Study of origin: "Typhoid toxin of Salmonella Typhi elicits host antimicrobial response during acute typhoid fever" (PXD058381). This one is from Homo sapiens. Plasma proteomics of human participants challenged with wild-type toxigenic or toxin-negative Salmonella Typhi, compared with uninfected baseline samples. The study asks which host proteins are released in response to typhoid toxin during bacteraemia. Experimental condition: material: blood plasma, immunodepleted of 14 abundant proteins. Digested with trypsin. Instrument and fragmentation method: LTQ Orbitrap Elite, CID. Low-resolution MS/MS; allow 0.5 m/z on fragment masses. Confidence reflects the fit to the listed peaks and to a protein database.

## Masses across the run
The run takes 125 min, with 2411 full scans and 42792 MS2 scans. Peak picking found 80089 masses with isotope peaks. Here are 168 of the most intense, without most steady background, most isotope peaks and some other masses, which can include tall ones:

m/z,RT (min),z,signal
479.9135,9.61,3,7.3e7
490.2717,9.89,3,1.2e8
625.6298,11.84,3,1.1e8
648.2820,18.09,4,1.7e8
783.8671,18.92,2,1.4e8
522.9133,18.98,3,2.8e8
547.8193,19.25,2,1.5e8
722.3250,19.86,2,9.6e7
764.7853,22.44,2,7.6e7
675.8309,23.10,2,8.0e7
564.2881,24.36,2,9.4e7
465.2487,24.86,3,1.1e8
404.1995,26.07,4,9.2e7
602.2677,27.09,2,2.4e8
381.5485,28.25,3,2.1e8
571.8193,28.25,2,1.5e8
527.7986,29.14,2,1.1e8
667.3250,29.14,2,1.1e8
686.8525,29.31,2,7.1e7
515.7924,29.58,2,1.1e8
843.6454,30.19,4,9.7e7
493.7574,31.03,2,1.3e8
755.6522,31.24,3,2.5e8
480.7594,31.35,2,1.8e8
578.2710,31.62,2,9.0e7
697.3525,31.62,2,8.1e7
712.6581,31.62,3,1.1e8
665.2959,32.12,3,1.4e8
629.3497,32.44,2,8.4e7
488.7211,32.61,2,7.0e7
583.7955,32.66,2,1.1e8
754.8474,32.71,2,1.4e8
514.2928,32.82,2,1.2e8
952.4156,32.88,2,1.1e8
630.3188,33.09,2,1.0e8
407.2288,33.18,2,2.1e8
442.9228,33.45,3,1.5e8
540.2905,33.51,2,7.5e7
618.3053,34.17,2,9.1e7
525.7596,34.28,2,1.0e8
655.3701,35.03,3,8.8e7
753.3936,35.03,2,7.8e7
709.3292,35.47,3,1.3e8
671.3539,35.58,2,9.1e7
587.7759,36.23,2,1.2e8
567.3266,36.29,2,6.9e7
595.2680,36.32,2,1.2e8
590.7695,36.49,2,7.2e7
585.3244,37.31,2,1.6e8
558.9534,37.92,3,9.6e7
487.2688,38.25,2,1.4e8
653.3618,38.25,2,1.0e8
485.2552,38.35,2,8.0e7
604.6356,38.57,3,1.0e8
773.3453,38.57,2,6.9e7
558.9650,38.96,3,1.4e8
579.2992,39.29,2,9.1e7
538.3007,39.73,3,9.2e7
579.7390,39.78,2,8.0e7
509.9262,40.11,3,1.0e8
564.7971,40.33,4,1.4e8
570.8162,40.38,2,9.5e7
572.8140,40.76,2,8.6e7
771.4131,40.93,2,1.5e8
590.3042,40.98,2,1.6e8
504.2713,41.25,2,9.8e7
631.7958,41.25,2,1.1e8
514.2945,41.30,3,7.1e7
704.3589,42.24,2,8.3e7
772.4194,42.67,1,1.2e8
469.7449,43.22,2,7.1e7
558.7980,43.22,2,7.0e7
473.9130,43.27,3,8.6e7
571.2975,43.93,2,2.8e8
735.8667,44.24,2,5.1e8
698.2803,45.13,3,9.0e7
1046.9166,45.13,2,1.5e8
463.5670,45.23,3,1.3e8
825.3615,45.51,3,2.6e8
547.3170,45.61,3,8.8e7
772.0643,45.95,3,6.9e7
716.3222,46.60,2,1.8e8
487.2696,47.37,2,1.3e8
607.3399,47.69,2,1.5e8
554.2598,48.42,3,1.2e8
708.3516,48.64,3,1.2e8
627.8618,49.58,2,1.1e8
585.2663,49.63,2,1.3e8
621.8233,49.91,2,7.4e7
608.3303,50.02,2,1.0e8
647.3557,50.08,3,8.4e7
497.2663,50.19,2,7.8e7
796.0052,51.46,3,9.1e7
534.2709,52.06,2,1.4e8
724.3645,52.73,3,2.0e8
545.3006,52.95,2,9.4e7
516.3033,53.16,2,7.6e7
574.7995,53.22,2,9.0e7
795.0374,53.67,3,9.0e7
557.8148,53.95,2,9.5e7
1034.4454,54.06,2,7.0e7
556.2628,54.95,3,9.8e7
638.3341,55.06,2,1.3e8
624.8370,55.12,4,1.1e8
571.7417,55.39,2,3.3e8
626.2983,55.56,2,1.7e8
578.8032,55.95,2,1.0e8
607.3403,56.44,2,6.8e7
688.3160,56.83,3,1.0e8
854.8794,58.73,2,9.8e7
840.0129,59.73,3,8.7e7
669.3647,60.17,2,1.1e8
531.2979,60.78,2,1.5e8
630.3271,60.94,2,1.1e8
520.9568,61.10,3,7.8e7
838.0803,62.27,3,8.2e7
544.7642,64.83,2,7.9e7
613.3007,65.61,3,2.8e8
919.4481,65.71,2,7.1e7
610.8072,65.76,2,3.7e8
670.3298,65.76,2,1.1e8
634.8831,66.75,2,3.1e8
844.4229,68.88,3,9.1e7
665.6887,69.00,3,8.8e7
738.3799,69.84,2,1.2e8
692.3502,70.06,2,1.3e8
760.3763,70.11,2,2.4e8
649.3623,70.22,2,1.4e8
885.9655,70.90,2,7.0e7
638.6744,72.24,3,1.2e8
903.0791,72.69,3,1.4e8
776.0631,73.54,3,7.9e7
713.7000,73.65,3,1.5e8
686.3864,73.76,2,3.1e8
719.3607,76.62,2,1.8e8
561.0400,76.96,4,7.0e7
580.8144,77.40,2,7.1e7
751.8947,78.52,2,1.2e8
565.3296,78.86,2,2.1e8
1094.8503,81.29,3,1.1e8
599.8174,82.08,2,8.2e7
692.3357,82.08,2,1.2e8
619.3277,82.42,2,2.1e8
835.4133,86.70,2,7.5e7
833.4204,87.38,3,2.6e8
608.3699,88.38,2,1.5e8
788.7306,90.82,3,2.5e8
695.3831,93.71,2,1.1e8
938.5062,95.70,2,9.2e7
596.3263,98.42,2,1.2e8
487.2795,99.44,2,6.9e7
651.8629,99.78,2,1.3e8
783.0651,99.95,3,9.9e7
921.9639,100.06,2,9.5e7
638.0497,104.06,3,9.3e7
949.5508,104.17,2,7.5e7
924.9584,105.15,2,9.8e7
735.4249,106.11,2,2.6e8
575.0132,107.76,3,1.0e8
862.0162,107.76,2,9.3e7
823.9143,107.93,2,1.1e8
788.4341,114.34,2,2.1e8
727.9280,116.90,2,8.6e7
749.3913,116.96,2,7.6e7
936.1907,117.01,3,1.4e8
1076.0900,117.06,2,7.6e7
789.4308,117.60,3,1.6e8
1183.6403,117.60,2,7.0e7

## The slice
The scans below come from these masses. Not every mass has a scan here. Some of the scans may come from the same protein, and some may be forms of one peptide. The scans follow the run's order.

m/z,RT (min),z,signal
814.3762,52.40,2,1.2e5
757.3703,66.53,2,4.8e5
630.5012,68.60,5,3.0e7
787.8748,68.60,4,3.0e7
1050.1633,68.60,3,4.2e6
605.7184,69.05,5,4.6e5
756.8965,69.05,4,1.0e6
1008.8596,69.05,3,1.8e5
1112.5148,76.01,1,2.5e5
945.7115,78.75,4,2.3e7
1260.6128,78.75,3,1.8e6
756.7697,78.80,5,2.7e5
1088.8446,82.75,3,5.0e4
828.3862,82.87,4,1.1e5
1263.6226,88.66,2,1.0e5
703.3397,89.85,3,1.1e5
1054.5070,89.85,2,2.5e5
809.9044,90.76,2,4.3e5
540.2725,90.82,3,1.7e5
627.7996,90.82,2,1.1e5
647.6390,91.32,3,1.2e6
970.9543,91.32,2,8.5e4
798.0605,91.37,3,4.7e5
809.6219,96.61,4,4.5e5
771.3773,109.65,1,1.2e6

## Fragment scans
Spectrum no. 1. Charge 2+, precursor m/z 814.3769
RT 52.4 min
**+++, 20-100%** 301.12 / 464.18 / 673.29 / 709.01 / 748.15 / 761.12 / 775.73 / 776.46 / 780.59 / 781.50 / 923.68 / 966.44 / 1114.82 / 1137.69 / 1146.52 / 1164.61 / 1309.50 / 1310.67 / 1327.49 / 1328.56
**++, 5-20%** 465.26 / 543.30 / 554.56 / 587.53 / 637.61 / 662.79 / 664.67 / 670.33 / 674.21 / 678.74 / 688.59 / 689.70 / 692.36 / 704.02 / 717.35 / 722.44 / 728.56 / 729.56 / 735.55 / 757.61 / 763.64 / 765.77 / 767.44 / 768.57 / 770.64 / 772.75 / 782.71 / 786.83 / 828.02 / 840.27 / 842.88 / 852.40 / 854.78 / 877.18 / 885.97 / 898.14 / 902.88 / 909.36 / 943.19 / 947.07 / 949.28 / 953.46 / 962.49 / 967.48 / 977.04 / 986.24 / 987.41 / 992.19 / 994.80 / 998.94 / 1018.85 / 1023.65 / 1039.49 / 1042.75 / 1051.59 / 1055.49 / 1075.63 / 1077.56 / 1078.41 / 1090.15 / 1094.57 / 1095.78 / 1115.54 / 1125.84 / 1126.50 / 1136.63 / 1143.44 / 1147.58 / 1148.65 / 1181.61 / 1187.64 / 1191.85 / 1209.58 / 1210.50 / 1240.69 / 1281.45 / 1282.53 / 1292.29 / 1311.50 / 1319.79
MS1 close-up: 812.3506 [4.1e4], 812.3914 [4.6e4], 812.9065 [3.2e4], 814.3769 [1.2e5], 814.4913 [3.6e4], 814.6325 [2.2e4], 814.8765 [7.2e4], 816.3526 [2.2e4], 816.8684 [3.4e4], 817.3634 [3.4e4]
Peptide matches: {"(+27.99)-IASFSQNC(+57.02)DIYPGK": "low, 55%", "IASFS(+27.99)QNC(+57.02)DIYPGK": "very low, 20%", "IAS(+27.99)FSQNC(+57.02)DIYPGK": "very low, 10%"}
The doubt is over which residue is modified.
Assigned peaks for the leading candidate:
| m/z | ion |
|---|---|
| 301.12 | y3 |
| 464.18 | y4 |
| 465.26 | y4 iso1 |
| 692.36 | y6 |
| 776.46 | b7 |
| 852.40 | y7 |
| 966.44 | y8 |
| 967.48 | y8 iso1 |
| 1094.57 | y9 |
| 1164.61 | b10 |
| 1181.61 | y10 |
| 1309.50 | b11-H2O |
| 1327.49 | b11 |
| 1328.56 | y11 |

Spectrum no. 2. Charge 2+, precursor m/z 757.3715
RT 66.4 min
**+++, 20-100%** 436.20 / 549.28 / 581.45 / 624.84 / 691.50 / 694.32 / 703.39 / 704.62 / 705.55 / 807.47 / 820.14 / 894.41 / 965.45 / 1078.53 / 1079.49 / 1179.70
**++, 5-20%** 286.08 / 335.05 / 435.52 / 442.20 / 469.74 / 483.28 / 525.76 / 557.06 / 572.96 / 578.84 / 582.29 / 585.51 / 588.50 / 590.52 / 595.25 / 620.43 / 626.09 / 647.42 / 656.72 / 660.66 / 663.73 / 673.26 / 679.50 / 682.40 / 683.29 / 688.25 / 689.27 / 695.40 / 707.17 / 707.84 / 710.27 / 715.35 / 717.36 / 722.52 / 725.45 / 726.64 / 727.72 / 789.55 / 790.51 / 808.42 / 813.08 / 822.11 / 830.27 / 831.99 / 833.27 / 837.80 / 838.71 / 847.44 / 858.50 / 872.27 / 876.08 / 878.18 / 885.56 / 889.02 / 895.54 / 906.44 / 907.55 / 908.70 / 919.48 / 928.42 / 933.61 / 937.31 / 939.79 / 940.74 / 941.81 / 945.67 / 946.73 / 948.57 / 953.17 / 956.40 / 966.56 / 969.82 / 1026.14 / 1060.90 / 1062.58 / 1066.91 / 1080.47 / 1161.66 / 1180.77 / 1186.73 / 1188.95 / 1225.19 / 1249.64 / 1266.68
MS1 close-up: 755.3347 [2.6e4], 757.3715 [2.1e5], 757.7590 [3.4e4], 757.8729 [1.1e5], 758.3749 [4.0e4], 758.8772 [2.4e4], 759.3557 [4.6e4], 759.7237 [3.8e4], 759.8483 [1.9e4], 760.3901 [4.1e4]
Peptide matches: {"C(+57.02)SPHLVLSALTSDN": "high, 99%"}
Assigned peaks:
| m/z | ion |
|---|---|
| 335.05 | y3 |
| 436.20 | y4 |
| 549.28 | y5 |
| 585.51 | y11++ |
| 595.25 | b5 |
| 689.27 | y7-H2O |
| 691.50 | b13++ |
| 694.32 | b6 |
| 695.40 | b6 iso1 |
| 707.17 | y7 |
| 807.47 | b7 |
| 808.42 | b7 iso1 |
| 894.41 | b8 |
| 895.54 | b8 iso1 |
| 919.48 | y9 |
| 965.45 | b9 |
| 966.56 | b9 iso1 |
| 1078.53 | b10 |
| 1079.49 | b10 iso1 |
| 1161.66 | b11-H2O |
| 1179.70 | b11 |
| 1180.77 | b11 iso1 |

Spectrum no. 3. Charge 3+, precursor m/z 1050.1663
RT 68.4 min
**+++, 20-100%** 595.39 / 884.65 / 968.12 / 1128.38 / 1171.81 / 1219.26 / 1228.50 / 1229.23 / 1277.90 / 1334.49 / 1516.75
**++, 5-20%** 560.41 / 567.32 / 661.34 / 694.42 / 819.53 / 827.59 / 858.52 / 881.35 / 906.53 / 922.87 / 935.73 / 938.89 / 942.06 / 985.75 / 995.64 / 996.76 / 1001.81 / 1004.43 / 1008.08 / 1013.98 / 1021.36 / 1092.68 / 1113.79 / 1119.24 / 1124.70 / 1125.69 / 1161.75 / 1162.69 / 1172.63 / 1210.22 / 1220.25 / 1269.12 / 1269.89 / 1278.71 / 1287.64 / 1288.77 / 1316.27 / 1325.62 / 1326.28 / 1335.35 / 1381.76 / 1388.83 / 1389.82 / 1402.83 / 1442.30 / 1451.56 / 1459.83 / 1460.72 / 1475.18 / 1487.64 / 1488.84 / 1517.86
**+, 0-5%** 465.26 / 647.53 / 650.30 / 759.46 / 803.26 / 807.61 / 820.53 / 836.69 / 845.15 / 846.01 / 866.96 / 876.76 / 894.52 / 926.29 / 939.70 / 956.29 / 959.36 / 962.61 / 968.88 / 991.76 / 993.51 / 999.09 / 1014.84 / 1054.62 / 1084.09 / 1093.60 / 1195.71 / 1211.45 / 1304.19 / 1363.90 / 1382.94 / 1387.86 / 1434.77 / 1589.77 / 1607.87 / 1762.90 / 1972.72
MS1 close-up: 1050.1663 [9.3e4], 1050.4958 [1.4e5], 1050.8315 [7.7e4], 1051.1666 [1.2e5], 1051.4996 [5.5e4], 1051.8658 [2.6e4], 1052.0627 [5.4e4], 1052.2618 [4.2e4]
Relative to scan 2, this peptide measures about 1634.75 Da heavier. The peaks in common include that scan's b5, b6, b7 and b8. Shifted by that mass, divided by the ion's charge: that scan's y11++ to 1402.83 (y25++ here).
Peptide matches: {"C(+57.02)SPHLVLSALTSDNHGATYAFSGTHYWR": "high, 99%"}
Assigned peaks:
| m/z | ion |
|---|---|
| 567.32 | a5 |
| 595.39 | b5 |
| 661.34 | y4 |
| 694.42 | b6 |
| 807.61 | b7 |
| 819.53 | y6 |
| 820.53 | y6 iso1 |
| 827.59 | y14++ |
| 881.35 | b17++ |
| 884.65 | y15++ |
| 894.52 | b8 |
| 906.53 | y7 |
| 922.87 | b18-H2O++ or b18-NH3++ |
| 935.73 | y25+++ |
| 942.06 | y16++ |
| 968.12 | y26+++ |
| 985.75 | y17++ |
| 1092.68 | y19++ |
| 1124.70 | y9 |
| 1125.69 | y9 iso1 |
| 1128.38 | y20++ |
| 1161.75 | b11-H2O |
| 1162.69 | b11-H2O iso1 |
| 1171.81 | y21++ |
| 1219.26 | y22-H2O++ |
| 1228.50 | y22++ |
| 1277.90 | y23++ |
| 1287.64 | y10 |
| 1334.49 | y24++ |
| 1381.76 | b13 |
| 1382.94 | b13 iso1 |
| 1388.83 | y11 |
| 1389.82 | y11 iso1 |
| 1402.83 | y25++ |
| 1451.56 | y26++ |
| 1459.83 | y12 |
| 1460.72 | y12 iso1 |
| 1516.75 | y13 |
| 1517.86 | y13 iso1 |

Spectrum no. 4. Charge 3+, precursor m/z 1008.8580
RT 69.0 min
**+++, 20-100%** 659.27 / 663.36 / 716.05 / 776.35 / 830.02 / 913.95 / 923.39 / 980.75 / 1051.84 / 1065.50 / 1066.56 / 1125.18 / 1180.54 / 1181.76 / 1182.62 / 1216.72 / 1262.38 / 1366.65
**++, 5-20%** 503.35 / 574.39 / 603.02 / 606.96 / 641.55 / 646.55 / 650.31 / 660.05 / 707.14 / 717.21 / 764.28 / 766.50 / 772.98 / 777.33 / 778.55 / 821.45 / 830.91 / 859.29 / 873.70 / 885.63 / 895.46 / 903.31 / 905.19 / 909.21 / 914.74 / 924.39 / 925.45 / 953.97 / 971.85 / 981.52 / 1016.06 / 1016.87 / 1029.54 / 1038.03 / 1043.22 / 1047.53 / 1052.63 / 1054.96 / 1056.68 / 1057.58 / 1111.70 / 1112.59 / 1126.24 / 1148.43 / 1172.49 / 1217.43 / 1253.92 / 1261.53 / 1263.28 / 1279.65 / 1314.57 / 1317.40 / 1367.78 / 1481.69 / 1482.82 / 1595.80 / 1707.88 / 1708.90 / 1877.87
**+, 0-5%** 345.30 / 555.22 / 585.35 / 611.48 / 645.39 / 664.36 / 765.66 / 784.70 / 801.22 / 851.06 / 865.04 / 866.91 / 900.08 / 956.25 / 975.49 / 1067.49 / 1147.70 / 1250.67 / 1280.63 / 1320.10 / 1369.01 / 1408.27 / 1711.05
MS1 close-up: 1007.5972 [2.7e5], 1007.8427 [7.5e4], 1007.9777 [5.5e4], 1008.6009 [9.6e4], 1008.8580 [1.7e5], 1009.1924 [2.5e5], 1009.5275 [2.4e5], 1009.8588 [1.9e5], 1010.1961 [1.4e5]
Peptide matches: {"RLEKEVGTPHGIILDSVDAAFIC(+57.02)PGSSR": "high, 99%"}
Assigned peaks:
| m/z | ion |
|---|---|
| 503.35 | y5 |
| 574.39 | b10++ |
| 603.02 | b11++ |
| 659.27 | b12++ |
| 663.36 | y6 |
| 664.36 | y6 iso1 |
| 716.05 | b13++ |
| 776.35 | y7 |
| 777.33 | y7 iso1 |
| 830.02 | b15++ |
| 873.70 | b16++ |
| 895.46 | b8-H2O |
| 913.95 | b17-H2O++ |
| 923.39 | y8 |
| 924.39 | y8 iso1 |
| 980.75 | b18++ |
| 1016.06 | b19++ |
| 1051.84 | b20++ |
| 1056.68 | y20++ |
| 1065.50 | y10 |
| 1125.18 | b21++ |
| 1147.70 | b10 |
| 1180.54 | y11 |
| 1181.76 | b22++ |
| 1279.65 | y12 |
| 1280.63 | y12 iso1 |
| 1366.65 | y13 |
| 1367.78 | y13 iso1 |
| 1481.69 | y14 |
| 1482.82 | y14 iso1 |
| 1707.88 | y16 |
| 1708.90 | y16 iso1 |
| 1877.87 | y18 |

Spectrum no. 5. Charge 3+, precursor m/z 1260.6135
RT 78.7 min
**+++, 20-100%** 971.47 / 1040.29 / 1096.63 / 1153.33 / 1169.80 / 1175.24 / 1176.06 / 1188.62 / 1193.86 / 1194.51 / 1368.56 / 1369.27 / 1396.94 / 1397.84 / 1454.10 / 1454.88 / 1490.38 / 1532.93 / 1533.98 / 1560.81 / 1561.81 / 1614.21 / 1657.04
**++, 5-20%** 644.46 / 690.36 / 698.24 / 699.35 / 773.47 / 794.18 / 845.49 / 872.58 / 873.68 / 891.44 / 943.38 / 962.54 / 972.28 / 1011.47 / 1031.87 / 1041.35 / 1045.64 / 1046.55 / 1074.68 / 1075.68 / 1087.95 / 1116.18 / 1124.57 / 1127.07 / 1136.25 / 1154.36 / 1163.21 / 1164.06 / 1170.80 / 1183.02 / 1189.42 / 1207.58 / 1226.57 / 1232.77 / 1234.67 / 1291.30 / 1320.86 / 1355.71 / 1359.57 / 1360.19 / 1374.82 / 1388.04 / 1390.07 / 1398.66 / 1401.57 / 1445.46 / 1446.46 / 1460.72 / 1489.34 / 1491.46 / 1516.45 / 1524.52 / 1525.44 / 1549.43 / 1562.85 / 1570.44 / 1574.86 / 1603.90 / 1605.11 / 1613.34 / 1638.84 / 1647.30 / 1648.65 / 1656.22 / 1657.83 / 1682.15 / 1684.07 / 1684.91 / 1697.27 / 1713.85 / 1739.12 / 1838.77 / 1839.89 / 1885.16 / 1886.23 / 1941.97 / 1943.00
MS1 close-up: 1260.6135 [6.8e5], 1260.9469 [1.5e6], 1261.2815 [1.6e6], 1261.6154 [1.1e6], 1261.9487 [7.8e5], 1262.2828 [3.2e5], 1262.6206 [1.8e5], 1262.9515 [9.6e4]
Peptide matches: {"SLGPNSC(+57.02)SANGPGLYLIHGPNLYC(+57.02)YSDVEKLNAAK": "high, 99%"}
Assigned peaks:
| m/z | ion |
|---|---|
| 644.46 | y6 |
| 698.24 | b7-H2O |
| 773.47 | y7 |
| 872.58 | y8 |
| 873.68 | y8 iso1 |
| 962.54 | y17-H2O++ |
| 971.47 | y17++ or b10-NH3 |
| 1040.29 | y18++ |
| 1074.68 | y10 |
| 1075.68 | y10 iso1 |
| 1096.63 | y19++ |
| 1124.57 | b12-H2O |
| 1153.33 | y20++ |
| 1175.24 | y32+++ |
| 1188.62 | b33+++ |
| 1234.67 | y21++ |
| 1291.30 | y22++ |
| 1368.56 | y24++ |
| 1396.94 | y25++ |
| 1397.84 | y12 |
| 1398.66 | y12 iso1 |
| 1454.10 | y26++ |
| 1454.88 | b27++ |
| 1489.34 | y27++ |
| 1532.93 | y28++ |
| 1560.81 | y13 |
| 1561.81 | y13 iso1 |
| 1603.90 | y29-H2O++ |
| 1647.30 | y30-H2O++ |
| 1656.22 | y30++ |
| 1838.77 | b18 |
| 1839.89 | b18 iso1 |
| 1941.97 | y17 |

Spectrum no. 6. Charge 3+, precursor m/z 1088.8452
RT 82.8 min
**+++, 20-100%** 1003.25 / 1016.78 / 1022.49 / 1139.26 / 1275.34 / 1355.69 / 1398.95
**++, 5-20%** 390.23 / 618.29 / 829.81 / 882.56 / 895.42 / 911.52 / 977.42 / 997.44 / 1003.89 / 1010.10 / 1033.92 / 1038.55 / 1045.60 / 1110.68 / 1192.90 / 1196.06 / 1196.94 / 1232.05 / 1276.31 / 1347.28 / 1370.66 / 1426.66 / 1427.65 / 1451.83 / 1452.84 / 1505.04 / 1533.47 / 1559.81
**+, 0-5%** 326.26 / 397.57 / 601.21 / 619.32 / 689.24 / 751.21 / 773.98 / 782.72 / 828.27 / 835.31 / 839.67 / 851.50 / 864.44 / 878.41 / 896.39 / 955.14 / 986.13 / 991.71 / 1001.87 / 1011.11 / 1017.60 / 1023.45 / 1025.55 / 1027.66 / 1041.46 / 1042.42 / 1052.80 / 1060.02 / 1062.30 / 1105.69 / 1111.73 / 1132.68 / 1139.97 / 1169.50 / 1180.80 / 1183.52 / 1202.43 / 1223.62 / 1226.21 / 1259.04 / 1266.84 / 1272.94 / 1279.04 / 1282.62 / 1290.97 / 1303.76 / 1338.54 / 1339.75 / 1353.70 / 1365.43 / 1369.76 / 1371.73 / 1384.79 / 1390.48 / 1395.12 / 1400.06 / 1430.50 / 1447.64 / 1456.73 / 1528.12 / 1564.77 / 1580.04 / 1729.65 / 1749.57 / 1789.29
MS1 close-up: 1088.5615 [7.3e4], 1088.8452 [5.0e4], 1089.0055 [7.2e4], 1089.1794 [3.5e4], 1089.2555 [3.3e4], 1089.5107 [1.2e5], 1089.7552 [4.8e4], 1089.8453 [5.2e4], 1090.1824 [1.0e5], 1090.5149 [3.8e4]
Against scan 5, the neutral mass is about 515.30 Da lighter. Shifted by that mass, divided by the ion's charge: scan 5's y17 to 1426.66 (y12 here), y20++ to 895.42 (y15++ here), y21++ to 977.42 (y16++ here), y25++ to 1139.26 (y20++ here), y26++ to 1196.06 (y21++ here).
Peptide matches: {"SLGPNSC(+57.02)SANGPGLYLIHGPNLYC(+57.02)YSD(-18.01)VEK": "low, 50%", "SLGPNSC(+57.02)SANGPGLYLIHGPNLYC(+57.02)YS(-18.01)DVEK": "very low, 20%", "SLGPNSC(+57.02)SANGPGLYLIHGPNLYC(+57.02)YSDVE(-18.01)K": "very low, 10%", "something else": "very low, 20%"}
The doubt is over which residue is modified.
Assigned peaks for the leading candidate:
| m/z | ion |
|---|---|
| 851.50 | b17++ |
| 864.44 | y7-H2O |
| 895.42 | y15++ |
| 977.42 | y16++ |
| 1003.25 | y27+++ |
| 1022.49 | y28+++ |
| 1110.68 | y19++ or b22++ |
| 1139.26 | y20++ |
| 1196.06 | y21++ |
| 1232.05 | y22++ |
| 1275.34 | y23++ |
| 1353.70 | b25++ |
| 1369.76 | y11 |
| 1398.95 | y25++ |
| 1426.66 | y12 |
| 1427.65 | y12 iso1 |
| 1559.81 | b29++ |

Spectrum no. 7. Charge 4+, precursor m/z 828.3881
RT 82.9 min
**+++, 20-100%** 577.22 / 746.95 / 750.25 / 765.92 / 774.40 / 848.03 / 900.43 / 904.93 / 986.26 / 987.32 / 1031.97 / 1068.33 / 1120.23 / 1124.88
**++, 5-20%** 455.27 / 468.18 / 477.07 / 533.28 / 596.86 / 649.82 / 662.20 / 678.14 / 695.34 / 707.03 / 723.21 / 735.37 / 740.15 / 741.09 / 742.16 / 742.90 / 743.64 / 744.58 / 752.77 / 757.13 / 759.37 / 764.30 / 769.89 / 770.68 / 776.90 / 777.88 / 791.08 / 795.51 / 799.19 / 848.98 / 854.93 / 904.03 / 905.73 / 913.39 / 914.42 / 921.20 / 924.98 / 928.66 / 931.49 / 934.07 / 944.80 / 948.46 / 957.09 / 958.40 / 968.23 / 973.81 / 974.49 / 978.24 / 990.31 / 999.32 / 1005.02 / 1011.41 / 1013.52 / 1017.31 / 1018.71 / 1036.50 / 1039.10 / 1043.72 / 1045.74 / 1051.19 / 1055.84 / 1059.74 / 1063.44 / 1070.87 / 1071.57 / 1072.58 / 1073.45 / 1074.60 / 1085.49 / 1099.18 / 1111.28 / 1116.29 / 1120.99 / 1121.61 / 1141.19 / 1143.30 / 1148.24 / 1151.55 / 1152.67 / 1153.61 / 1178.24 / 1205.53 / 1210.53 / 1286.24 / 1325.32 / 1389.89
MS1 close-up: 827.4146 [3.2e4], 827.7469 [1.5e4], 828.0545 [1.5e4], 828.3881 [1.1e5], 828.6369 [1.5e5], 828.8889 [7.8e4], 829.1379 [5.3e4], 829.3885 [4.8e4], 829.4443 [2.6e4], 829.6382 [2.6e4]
Peptide matches: no confident match

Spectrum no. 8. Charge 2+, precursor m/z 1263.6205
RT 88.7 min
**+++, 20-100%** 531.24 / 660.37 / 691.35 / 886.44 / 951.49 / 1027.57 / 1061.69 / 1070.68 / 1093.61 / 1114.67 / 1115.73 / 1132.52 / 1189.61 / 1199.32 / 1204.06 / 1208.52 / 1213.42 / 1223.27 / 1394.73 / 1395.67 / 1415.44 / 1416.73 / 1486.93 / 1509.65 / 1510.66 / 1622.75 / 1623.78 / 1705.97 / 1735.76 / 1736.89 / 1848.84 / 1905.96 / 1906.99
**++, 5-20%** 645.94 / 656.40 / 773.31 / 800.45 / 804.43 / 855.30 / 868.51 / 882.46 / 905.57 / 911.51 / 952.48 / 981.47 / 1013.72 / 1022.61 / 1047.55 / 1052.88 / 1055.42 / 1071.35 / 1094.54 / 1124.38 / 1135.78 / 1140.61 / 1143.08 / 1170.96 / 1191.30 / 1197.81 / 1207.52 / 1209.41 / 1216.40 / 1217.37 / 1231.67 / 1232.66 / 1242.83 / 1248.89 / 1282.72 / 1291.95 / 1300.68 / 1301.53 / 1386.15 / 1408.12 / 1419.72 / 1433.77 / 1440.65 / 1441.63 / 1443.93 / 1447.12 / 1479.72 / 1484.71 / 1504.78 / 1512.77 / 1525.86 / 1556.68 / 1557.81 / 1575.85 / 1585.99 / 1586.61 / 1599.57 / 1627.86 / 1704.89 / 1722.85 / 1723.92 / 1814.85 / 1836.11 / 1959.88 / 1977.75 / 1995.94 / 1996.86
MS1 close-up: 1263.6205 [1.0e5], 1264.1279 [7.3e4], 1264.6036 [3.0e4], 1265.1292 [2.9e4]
Peptide matches: {"EVGTPHGIILDSVDAAFIC(+57.02)PGS(+27.99)SR": "low, 45%", "EVGTPHGIILDSVDAAFIC(+57.02)PGSS(+27.99)R": "low, 45%", "something else": "very low, 10%"}
The doubt is over which residue is modified.
Assigned peaks for the leading candidate:
| m/z | ion |
|---|---|
| 531.24 | y5 |
| 660.37 | b7-H2O |
| 691.35 | y6 |
| 773.31 | b8-H2O |
| 804.43 | y7 |
| 868.51 | y16++ |
| 886.44 | b9-H2O |
| 951.49 | y8 |
| 952.48 | y8 iso1 |
| 1022.61 | y9 |
| 1070.68 | y20++ |
| 1093.61 | y10 |
| 1094.54 | y10 iso1 |
| 1114.67 | b11-H2O |
| 1132.52 | b11 |
| 1199.32 | y23++ |
| 1208.52 | y11 |
| 1209.41 | y11 iso1 |
| 1300.68 | b13-H2O |
| 1394.73 | y13 |
| 1395.67 | y13 iso1 |
| 1433.77 | b14 |
| 1504.78 | b15 |
| 1509.65 | y14 |
| 1510.66 | y14 iso1 |
| 1557.81 | b16-H2O |
| 1575.85 | b16 |
| 1622.75 | y15 |
| 1623.78 | y15 iso1 |
| 1704.89 | b17-H2O |
| 1705.97 | b17-H2O iso1 |
| 1722.85 | b17 |
| 1723.92 | b17 iso1 |
| 1735.76 | y16 |
| 1736.89 | y16 iso1 |
| 1836.11 | b18 |
| 1848.84 | y17 |
| 1905.96 | y18 |
| 1906.99 | y18 iso1 |
| 1995.94 | b19 |

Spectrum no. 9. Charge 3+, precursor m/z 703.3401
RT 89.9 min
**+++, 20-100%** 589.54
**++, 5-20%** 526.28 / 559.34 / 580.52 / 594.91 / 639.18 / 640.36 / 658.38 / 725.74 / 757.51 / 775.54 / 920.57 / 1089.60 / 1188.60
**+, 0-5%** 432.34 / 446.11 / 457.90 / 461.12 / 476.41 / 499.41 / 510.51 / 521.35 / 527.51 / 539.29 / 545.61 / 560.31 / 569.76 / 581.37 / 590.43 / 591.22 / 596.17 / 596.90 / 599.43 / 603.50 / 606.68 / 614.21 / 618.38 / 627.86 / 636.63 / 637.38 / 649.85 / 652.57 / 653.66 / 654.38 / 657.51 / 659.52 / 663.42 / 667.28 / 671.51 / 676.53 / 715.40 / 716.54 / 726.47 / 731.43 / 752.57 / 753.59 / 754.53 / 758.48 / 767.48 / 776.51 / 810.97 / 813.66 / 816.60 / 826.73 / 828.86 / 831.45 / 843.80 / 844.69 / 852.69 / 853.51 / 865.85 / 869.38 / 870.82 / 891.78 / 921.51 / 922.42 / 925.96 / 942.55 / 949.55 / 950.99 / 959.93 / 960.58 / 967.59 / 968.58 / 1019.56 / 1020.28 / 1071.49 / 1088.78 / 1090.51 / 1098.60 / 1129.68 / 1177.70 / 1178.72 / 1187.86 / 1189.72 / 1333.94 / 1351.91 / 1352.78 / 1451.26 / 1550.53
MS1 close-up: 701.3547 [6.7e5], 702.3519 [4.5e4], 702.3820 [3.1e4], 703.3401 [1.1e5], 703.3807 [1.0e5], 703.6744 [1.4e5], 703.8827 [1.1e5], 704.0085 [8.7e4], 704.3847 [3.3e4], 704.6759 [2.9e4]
Peptide matches: {"LGQSLDC(+57.02)N(+0.98)AEVYVVPWEK": "fairly high, 85%", "something else": "very low, 15%"}
Assigned peaks:
| m/z | ion |
|---|---|
| 510.51 | y8++ |
| 559.34 | y4 |
| 560.31 | y4 iso1 |
| 594.91 | b11++ |
| 658.38 | y5 |
| 659.52 | y5 iso1 |
| 676.53 | b12++ |
| 725.74 | b13++ |
| 757.51 | y6 |
| 758.48 | y6 iso1 |
| 775.54 | b14++ |
| 920.57 | y7 |
| 921.51 | y7 iso1 |
| 942.55 | b9-H2O |
| 1019.56 | y8 |
| 1089.60 | b10 |
| 1090.51 | b10 iso1 |
| 1188.60 | b11 |
| 1189.72 | b11 iso1 |

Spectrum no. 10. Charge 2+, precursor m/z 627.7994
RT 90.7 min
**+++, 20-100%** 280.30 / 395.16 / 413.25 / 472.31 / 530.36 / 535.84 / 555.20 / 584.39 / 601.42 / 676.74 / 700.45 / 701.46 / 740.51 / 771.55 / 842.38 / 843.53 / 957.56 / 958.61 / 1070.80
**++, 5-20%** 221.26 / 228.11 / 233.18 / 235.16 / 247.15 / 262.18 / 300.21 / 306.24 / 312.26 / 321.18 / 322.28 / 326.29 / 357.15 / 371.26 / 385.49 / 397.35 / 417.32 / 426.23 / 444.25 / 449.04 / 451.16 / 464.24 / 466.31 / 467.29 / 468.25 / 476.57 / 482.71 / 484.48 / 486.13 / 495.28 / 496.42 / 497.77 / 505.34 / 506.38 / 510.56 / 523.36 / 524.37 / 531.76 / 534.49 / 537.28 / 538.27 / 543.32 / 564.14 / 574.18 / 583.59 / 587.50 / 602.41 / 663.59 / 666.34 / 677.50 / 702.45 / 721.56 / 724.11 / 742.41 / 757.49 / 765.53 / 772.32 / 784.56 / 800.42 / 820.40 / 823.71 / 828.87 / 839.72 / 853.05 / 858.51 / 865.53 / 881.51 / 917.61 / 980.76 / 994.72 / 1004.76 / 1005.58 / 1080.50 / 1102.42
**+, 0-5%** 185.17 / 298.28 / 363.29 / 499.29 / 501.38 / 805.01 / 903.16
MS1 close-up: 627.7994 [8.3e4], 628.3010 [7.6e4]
Peptide matches: {"SPLDAAVEC(+57.02)HR": "high, 99%"}
Assigned peaks:
| m/z | ion |
|---|---|
| 185.17 | b2 |
| 280.30 | b3-H2O |
| 298.28 | b3 |
| 312.26 | y2 |
| 413.25 | b4 |
| 466.31 | b5-H2O |
| 472.31 | y3 |
| 484.48 | b5 |
| 535.84 | y9++ |
| 537.28 | b6-H2O |
| 555.20 | b6 |
| 584.39 | y10++ or y4-NH3 |
| 601.42 | y4 |
| 602.41 | y4 iso1 |
| 700.45 | y5 |
| 701.46 | y5 iso1 |
| 765.53 | b8-H2O |
| 771.55 | y6 |
| 842.38 | y7 |
| 843.53 | y7 iso1 |
| 957.56 | y8 |
| 1070.80 | y9 |
| 1080.50 | b10 |

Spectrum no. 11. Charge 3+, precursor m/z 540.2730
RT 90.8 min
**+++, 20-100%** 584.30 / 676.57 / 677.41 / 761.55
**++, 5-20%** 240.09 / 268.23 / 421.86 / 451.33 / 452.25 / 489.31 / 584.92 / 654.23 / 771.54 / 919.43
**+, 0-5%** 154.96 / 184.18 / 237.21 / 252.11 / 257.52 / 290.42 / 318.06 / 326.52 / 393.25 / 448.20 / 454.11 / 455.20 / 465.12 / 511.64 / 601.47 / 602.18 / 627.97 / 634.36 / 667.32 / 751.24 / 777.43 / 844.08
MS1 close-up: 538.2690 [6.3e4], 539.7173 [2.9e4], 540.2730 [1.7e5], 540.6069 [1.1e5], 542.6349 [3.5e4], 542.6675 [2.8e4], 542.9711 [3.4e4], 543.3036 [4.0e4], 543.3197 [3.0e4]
Compared with scan 10, this peptide measures about 364.21 Da heavier. The two peak together, so the shorter may have broken off the longer in the ion source. Recurring here: scan 10's y6. Moved by the same mass: scan 10's b4 to 777.43 (b8 here), b6 to 919.43 (b10 here).
Peptide matches: {"PGIPSPLDAAVEC(+57.02)HR": "high, 99%"}
Assigned peaks:
| m/z | ion |
|---|---|
| 154.96 | b2 |
| 240.09 | a3 |
| 268.23 | b3 |
| 421.86 | y7++ |
| 452.25 | b5 |
| 454.11 | y3-H2O |
| 455.20 | y3-NH3 |
| 584.30 | y10++ or y4-NH3 |
| 627.97 | y11++ |
| 654.23 | b13++ |
| 676.57 | y12++ |
| 761.55 | y14++ |
| 771.54 | y6 |
| 777.43 | b8 |
| 919.43 | b10 |

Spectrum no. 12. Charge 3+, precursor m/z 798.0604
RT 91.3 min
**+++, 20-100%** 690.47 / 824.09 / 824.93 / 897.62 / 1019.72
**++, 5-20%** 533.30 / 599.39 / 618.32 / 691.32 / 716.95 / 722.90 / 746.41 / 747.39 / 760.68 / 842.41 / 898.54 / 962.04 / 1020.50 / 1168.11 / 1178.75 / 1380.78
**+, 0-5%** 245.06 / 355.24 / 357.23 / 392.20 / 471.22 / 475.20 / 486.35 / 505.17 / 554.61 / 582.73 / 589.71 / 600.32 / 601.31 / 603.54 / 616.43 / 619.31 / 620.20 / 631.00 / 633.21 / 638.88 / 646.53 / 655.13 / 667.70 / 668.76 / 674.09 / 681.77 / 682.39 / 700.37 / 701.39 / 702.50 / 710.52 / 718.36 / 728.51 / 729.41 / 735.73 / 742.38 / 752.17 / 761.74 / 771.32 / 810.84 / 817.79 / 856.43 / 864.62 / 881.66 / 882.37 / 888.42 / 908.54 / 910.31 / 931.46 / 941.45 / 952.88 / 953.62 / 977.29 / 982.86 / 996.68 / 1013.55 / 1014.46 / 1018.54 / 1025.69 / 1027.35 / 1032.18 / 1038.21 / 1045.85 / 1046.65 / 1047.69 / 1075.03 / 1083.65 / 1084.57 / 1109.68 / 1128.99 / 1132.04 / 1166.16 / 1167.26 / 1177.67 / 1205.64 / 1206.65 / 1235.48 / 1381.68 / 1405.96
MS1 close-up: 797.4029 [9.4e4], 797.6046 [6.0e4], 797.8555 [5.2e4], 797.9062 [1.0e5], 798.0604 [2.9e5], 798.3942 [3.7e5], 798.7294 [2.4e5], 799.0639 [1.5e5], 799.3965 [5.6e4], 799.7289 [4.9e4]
Compared with scan 10, this peptide measures about 1137.58 Da heavier. The peaks in common include scan 10's y5, y6 and y7.
Peptide matches: {"LLQDEFPGIPS(+27.99)PLDAAVEC(+57.02)HR": "fairly high, 85%", "something else": "very low, 15%"}
Assigned peaks:
| m/z | ion |
|---|---|
| 599.39 | b5 |
| 600.32 | b5 iso1 |
| 690.47 | y12++ |
| 700.37 | y5 |
| 716.95 | y19-H2O+++ |
| 722.90 | y19+++ |
| 746.41 | b6 |
| 771.32 | y6 |
| 824.09 | y15++ |
| 842.41 | y7 |
| 897.62 | y16++ |
| 962.04 | y17++ |
| 1013.55 | b9 |
| 1019.72 | y18++ |
| 1083.65 | y19++ |
| 1109.68 | b20++ |

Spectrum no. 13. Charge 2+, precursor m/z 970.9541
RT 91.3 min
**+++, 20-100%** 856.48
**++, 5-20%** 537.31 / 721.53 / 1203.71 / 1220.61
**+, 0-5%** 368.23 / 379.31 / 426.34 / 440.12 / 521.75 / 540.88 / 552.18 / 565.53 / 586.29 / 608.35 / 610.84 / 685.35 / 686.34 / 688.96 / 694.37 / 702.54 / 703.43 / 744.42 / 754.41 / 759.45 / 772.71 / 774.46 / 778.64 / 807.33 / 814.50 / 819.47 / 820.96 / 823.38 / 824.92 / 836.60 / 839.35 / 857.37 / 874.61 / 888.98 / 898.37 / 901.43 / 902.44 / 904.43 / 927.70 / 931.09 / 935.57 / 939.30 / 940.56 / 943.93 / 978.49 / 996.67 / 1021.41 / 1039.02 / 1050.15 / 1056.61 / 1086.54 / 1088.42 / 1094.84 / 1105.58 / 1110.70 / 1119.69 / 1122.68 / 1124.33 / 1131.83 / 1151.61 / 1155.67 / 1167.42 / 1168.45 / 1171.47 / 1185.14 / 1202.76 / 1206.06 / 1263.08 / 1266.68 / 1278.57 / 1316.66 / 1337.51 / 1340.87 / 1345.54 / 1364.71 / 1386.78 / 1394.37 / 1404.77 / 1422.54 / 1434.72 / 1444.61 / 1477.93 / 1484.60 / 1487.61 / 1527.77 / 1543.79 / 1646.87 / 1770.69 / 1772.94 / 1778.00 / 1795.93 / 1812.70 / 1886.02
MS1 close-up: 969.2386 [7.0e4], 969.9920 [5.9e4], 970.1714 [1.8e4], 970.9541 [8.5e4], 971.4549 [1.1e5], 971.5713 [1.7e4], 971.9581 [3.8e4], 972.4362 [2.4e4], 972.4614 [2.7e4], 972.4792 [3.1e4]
Peptide matches: {"QGDREWFWDLATGTMK": "high, 99%"}
Assigned peaks:
| m/z | ion |
|---|---|
| 379.31 | y3 |
| 537.31 | y5 |
| 721.53 | y7 |
| 819.47 | y8-NH3 |
| 820.96 | y13++ |
| 836.60 | y8 |
| 902.44 | b7-NH3 |
| 1105.58 | b8 |
| 1151.61 | y10-H2O |
| 1202.76 | b9-H2O |
| 1203.71 | b9-NH3 |
| 1220.61 | b9 |
| 1316.66 | b10-NH3 |
| 1404.77 | b11 |
| 1778.00 | b15-NH3 |

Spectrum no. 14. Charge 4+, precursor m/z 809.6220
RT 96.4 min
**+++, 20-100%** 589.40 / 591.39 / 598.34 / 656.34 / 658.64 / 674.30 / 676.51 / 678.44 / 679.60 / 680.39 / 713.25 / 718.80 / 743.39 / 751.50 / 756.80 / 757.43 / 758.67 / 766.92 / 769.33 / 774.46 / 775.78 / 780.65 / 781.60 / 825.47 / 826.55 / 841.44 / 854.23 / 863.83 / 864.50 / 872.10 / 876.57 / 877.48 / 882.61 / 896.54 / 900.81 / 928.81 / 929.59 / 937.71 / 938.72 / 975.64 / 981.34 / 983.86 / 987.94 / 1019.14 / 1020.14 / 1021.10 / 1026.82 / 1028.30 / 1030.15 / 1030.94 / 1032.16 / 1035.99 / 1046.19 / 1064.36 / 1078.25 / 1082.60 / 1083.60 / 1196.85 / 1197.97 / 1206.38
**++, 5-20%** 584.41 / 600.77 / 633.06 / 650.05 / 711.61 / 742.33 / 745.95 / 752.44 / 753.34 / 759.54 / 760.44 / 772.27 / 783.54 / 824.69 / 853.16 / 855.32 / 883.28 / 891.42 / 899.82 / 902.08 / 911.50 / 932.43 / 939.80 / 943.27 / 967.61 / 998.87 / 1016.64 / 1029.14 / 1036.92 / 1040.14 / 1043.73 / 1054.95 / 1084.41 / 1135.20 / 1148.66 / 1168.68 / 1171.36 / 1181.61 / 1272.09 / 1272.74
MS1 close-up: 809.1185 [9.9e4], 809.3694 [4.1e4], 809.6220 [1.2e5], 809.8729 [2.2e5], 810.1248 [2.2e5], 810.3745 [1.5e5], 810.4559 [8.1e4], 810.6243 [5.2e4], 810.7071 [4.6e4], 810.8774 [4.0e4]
Peptide matches: {"DGWHSWPIAHQW(+15.99)PQGPSAVDAAFSWEEK": "very low, 35%", "DGWHSWP(+15.99)IAHQWPQGPSAVDAAFSWEEK": "very low, 10%", "DGWHSWPIAHQWP(+15.99)QGPSAVDAAFSWEEK": "very low, 10%", "DGW(+15.99)HSWPIAHQWPQGPSAVDAAFSWEEK": "very low, 5%", "something else": "low, 40%"}
The doubt is over which residue is modified.
Assigned peaks for the leading candidate:
| m/z | ion |
|---|---|
| 591.39 | y4 |
| 658.64 | b11++ |
| 678.44 | y5 |
| 769.33 | b6 |
| 825.47 | y6 |
| 826.55 | y6 iso1 |
| 872.10 | b14++ |
| 896.54 | y7 |
| 967.61 | y8 |
| 1028.30 | b18++ |
| 1082.60 | y9 |
| 1083.60 | y9 iso1 |
| 1135.20 | b20++ |
| 1181.61 | y10 |
| 1206.38 | b22++ |

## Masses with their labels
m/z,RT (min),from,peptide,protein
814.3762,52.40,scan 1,(+27.99)-IASFSQNC(+57.02)DIYPGK (site uncertain),KNG1
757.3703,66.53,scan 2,C(+57.02)SPHLVLSALTSDN,HPX
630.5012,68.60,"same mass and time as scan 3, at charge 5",C(+57.02)SPHLVLSALTSDNHGATYAFSGTHYWR,HPX
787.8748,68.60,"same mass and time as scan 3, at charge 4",C(+57.02)SPHLVLSALTSDNHGATYAFSGTHYWR,HPX
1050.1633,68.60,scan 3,C(+57.02)SPHLVLSALTSDNHGATYAFSGTHYWR,HPX
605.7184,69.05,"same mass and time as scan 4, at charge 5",RLEKEVGTPHGIILDSVDAAFIC(+57.02)PGSSR,HPX
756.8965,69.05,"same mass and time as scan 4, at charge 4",RLEKEVGTPHGIILDSVDAAFIC(+57.02)PGSSR,HPX
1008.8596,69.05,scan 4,RLEKEVGTPHGIILDSVDAAFIC(+57.02)PGSSR,HPX
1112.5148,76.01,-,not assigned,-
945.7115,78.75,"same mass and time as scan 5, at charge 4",SLGPNSC(+57.02)SANGPGLYLIHGPNLYC(+57.02)YSDVEKLNAAK,HPX
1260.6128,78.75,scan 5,SLGPNSC(+57.02)SANGPGLYLIHGPNLYC(+57.02)YSDVEKLNAAK,HPX
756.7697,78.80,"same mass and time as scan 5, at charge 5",SLGPNSC(+57.02)SANGPGLYLIHGPNLYC(+57.02)YSDVEKLNAAK,HPX
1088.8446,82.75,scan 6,SLGPNSC(+57.02)SANGPGLYLIHGPNLYC(+57.02)YSD(-18.01)VEK (site uncertain),HPX
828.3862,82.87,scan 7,not assigned,-
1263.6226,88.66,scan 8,EVGTPHGIILDSVDAAFIC(+57.02)PGS(+27.99)SR (site uncertain),HPX
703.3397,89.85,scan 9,LGQSLDC(+57.02)N(+0.98)AEVYVVPWEK,KNG1
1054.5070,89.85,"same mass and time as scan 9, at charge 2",LGQSLDC(+57.02)N(+0.98)AEVYVVPWEK,KNG1
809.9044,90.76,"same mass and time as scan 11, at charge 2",PGIPSPLDAAVEC(+57.02)HR,HPX
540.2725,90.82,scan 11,PGIPSPLDAAVEC(+57.02)HR,HPX
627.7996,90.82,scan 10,SPLDAAVEC(+57.02)HR,HPX
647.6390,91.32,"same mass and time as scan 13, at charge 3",QGDREWFWDLATGTMK,HPX
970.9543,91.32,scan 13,QGDREWFWDLATGTMK,HPX
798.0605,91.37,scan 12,LLQDEFPGIPS(+27.99)PLDAAVEC(+57.02)HR,HPX
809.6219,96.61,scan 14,DGWHSWPIAHQW(+15.99)PQGPSAVDAAFSWEEK (only a guess),"HPX, if the peptide is right"
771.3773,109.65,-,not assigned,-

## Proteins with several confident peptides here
- Scans 1 and 9: 2 peptides of Kininogen-1 (KNG1, P01042). These scans cover residues 241-254 and 345-362 of its 644 residues.
- Scans 2, 3, 4, 5, 6, 8, 10, 11, 12 and 13: 10 peptides of Hemopexin (HPX, P02790). These scans cover residues 131-151, 163-178, 257-284, 344-371 and 412-446 of its 462 residues. Scan 14 may belong here too.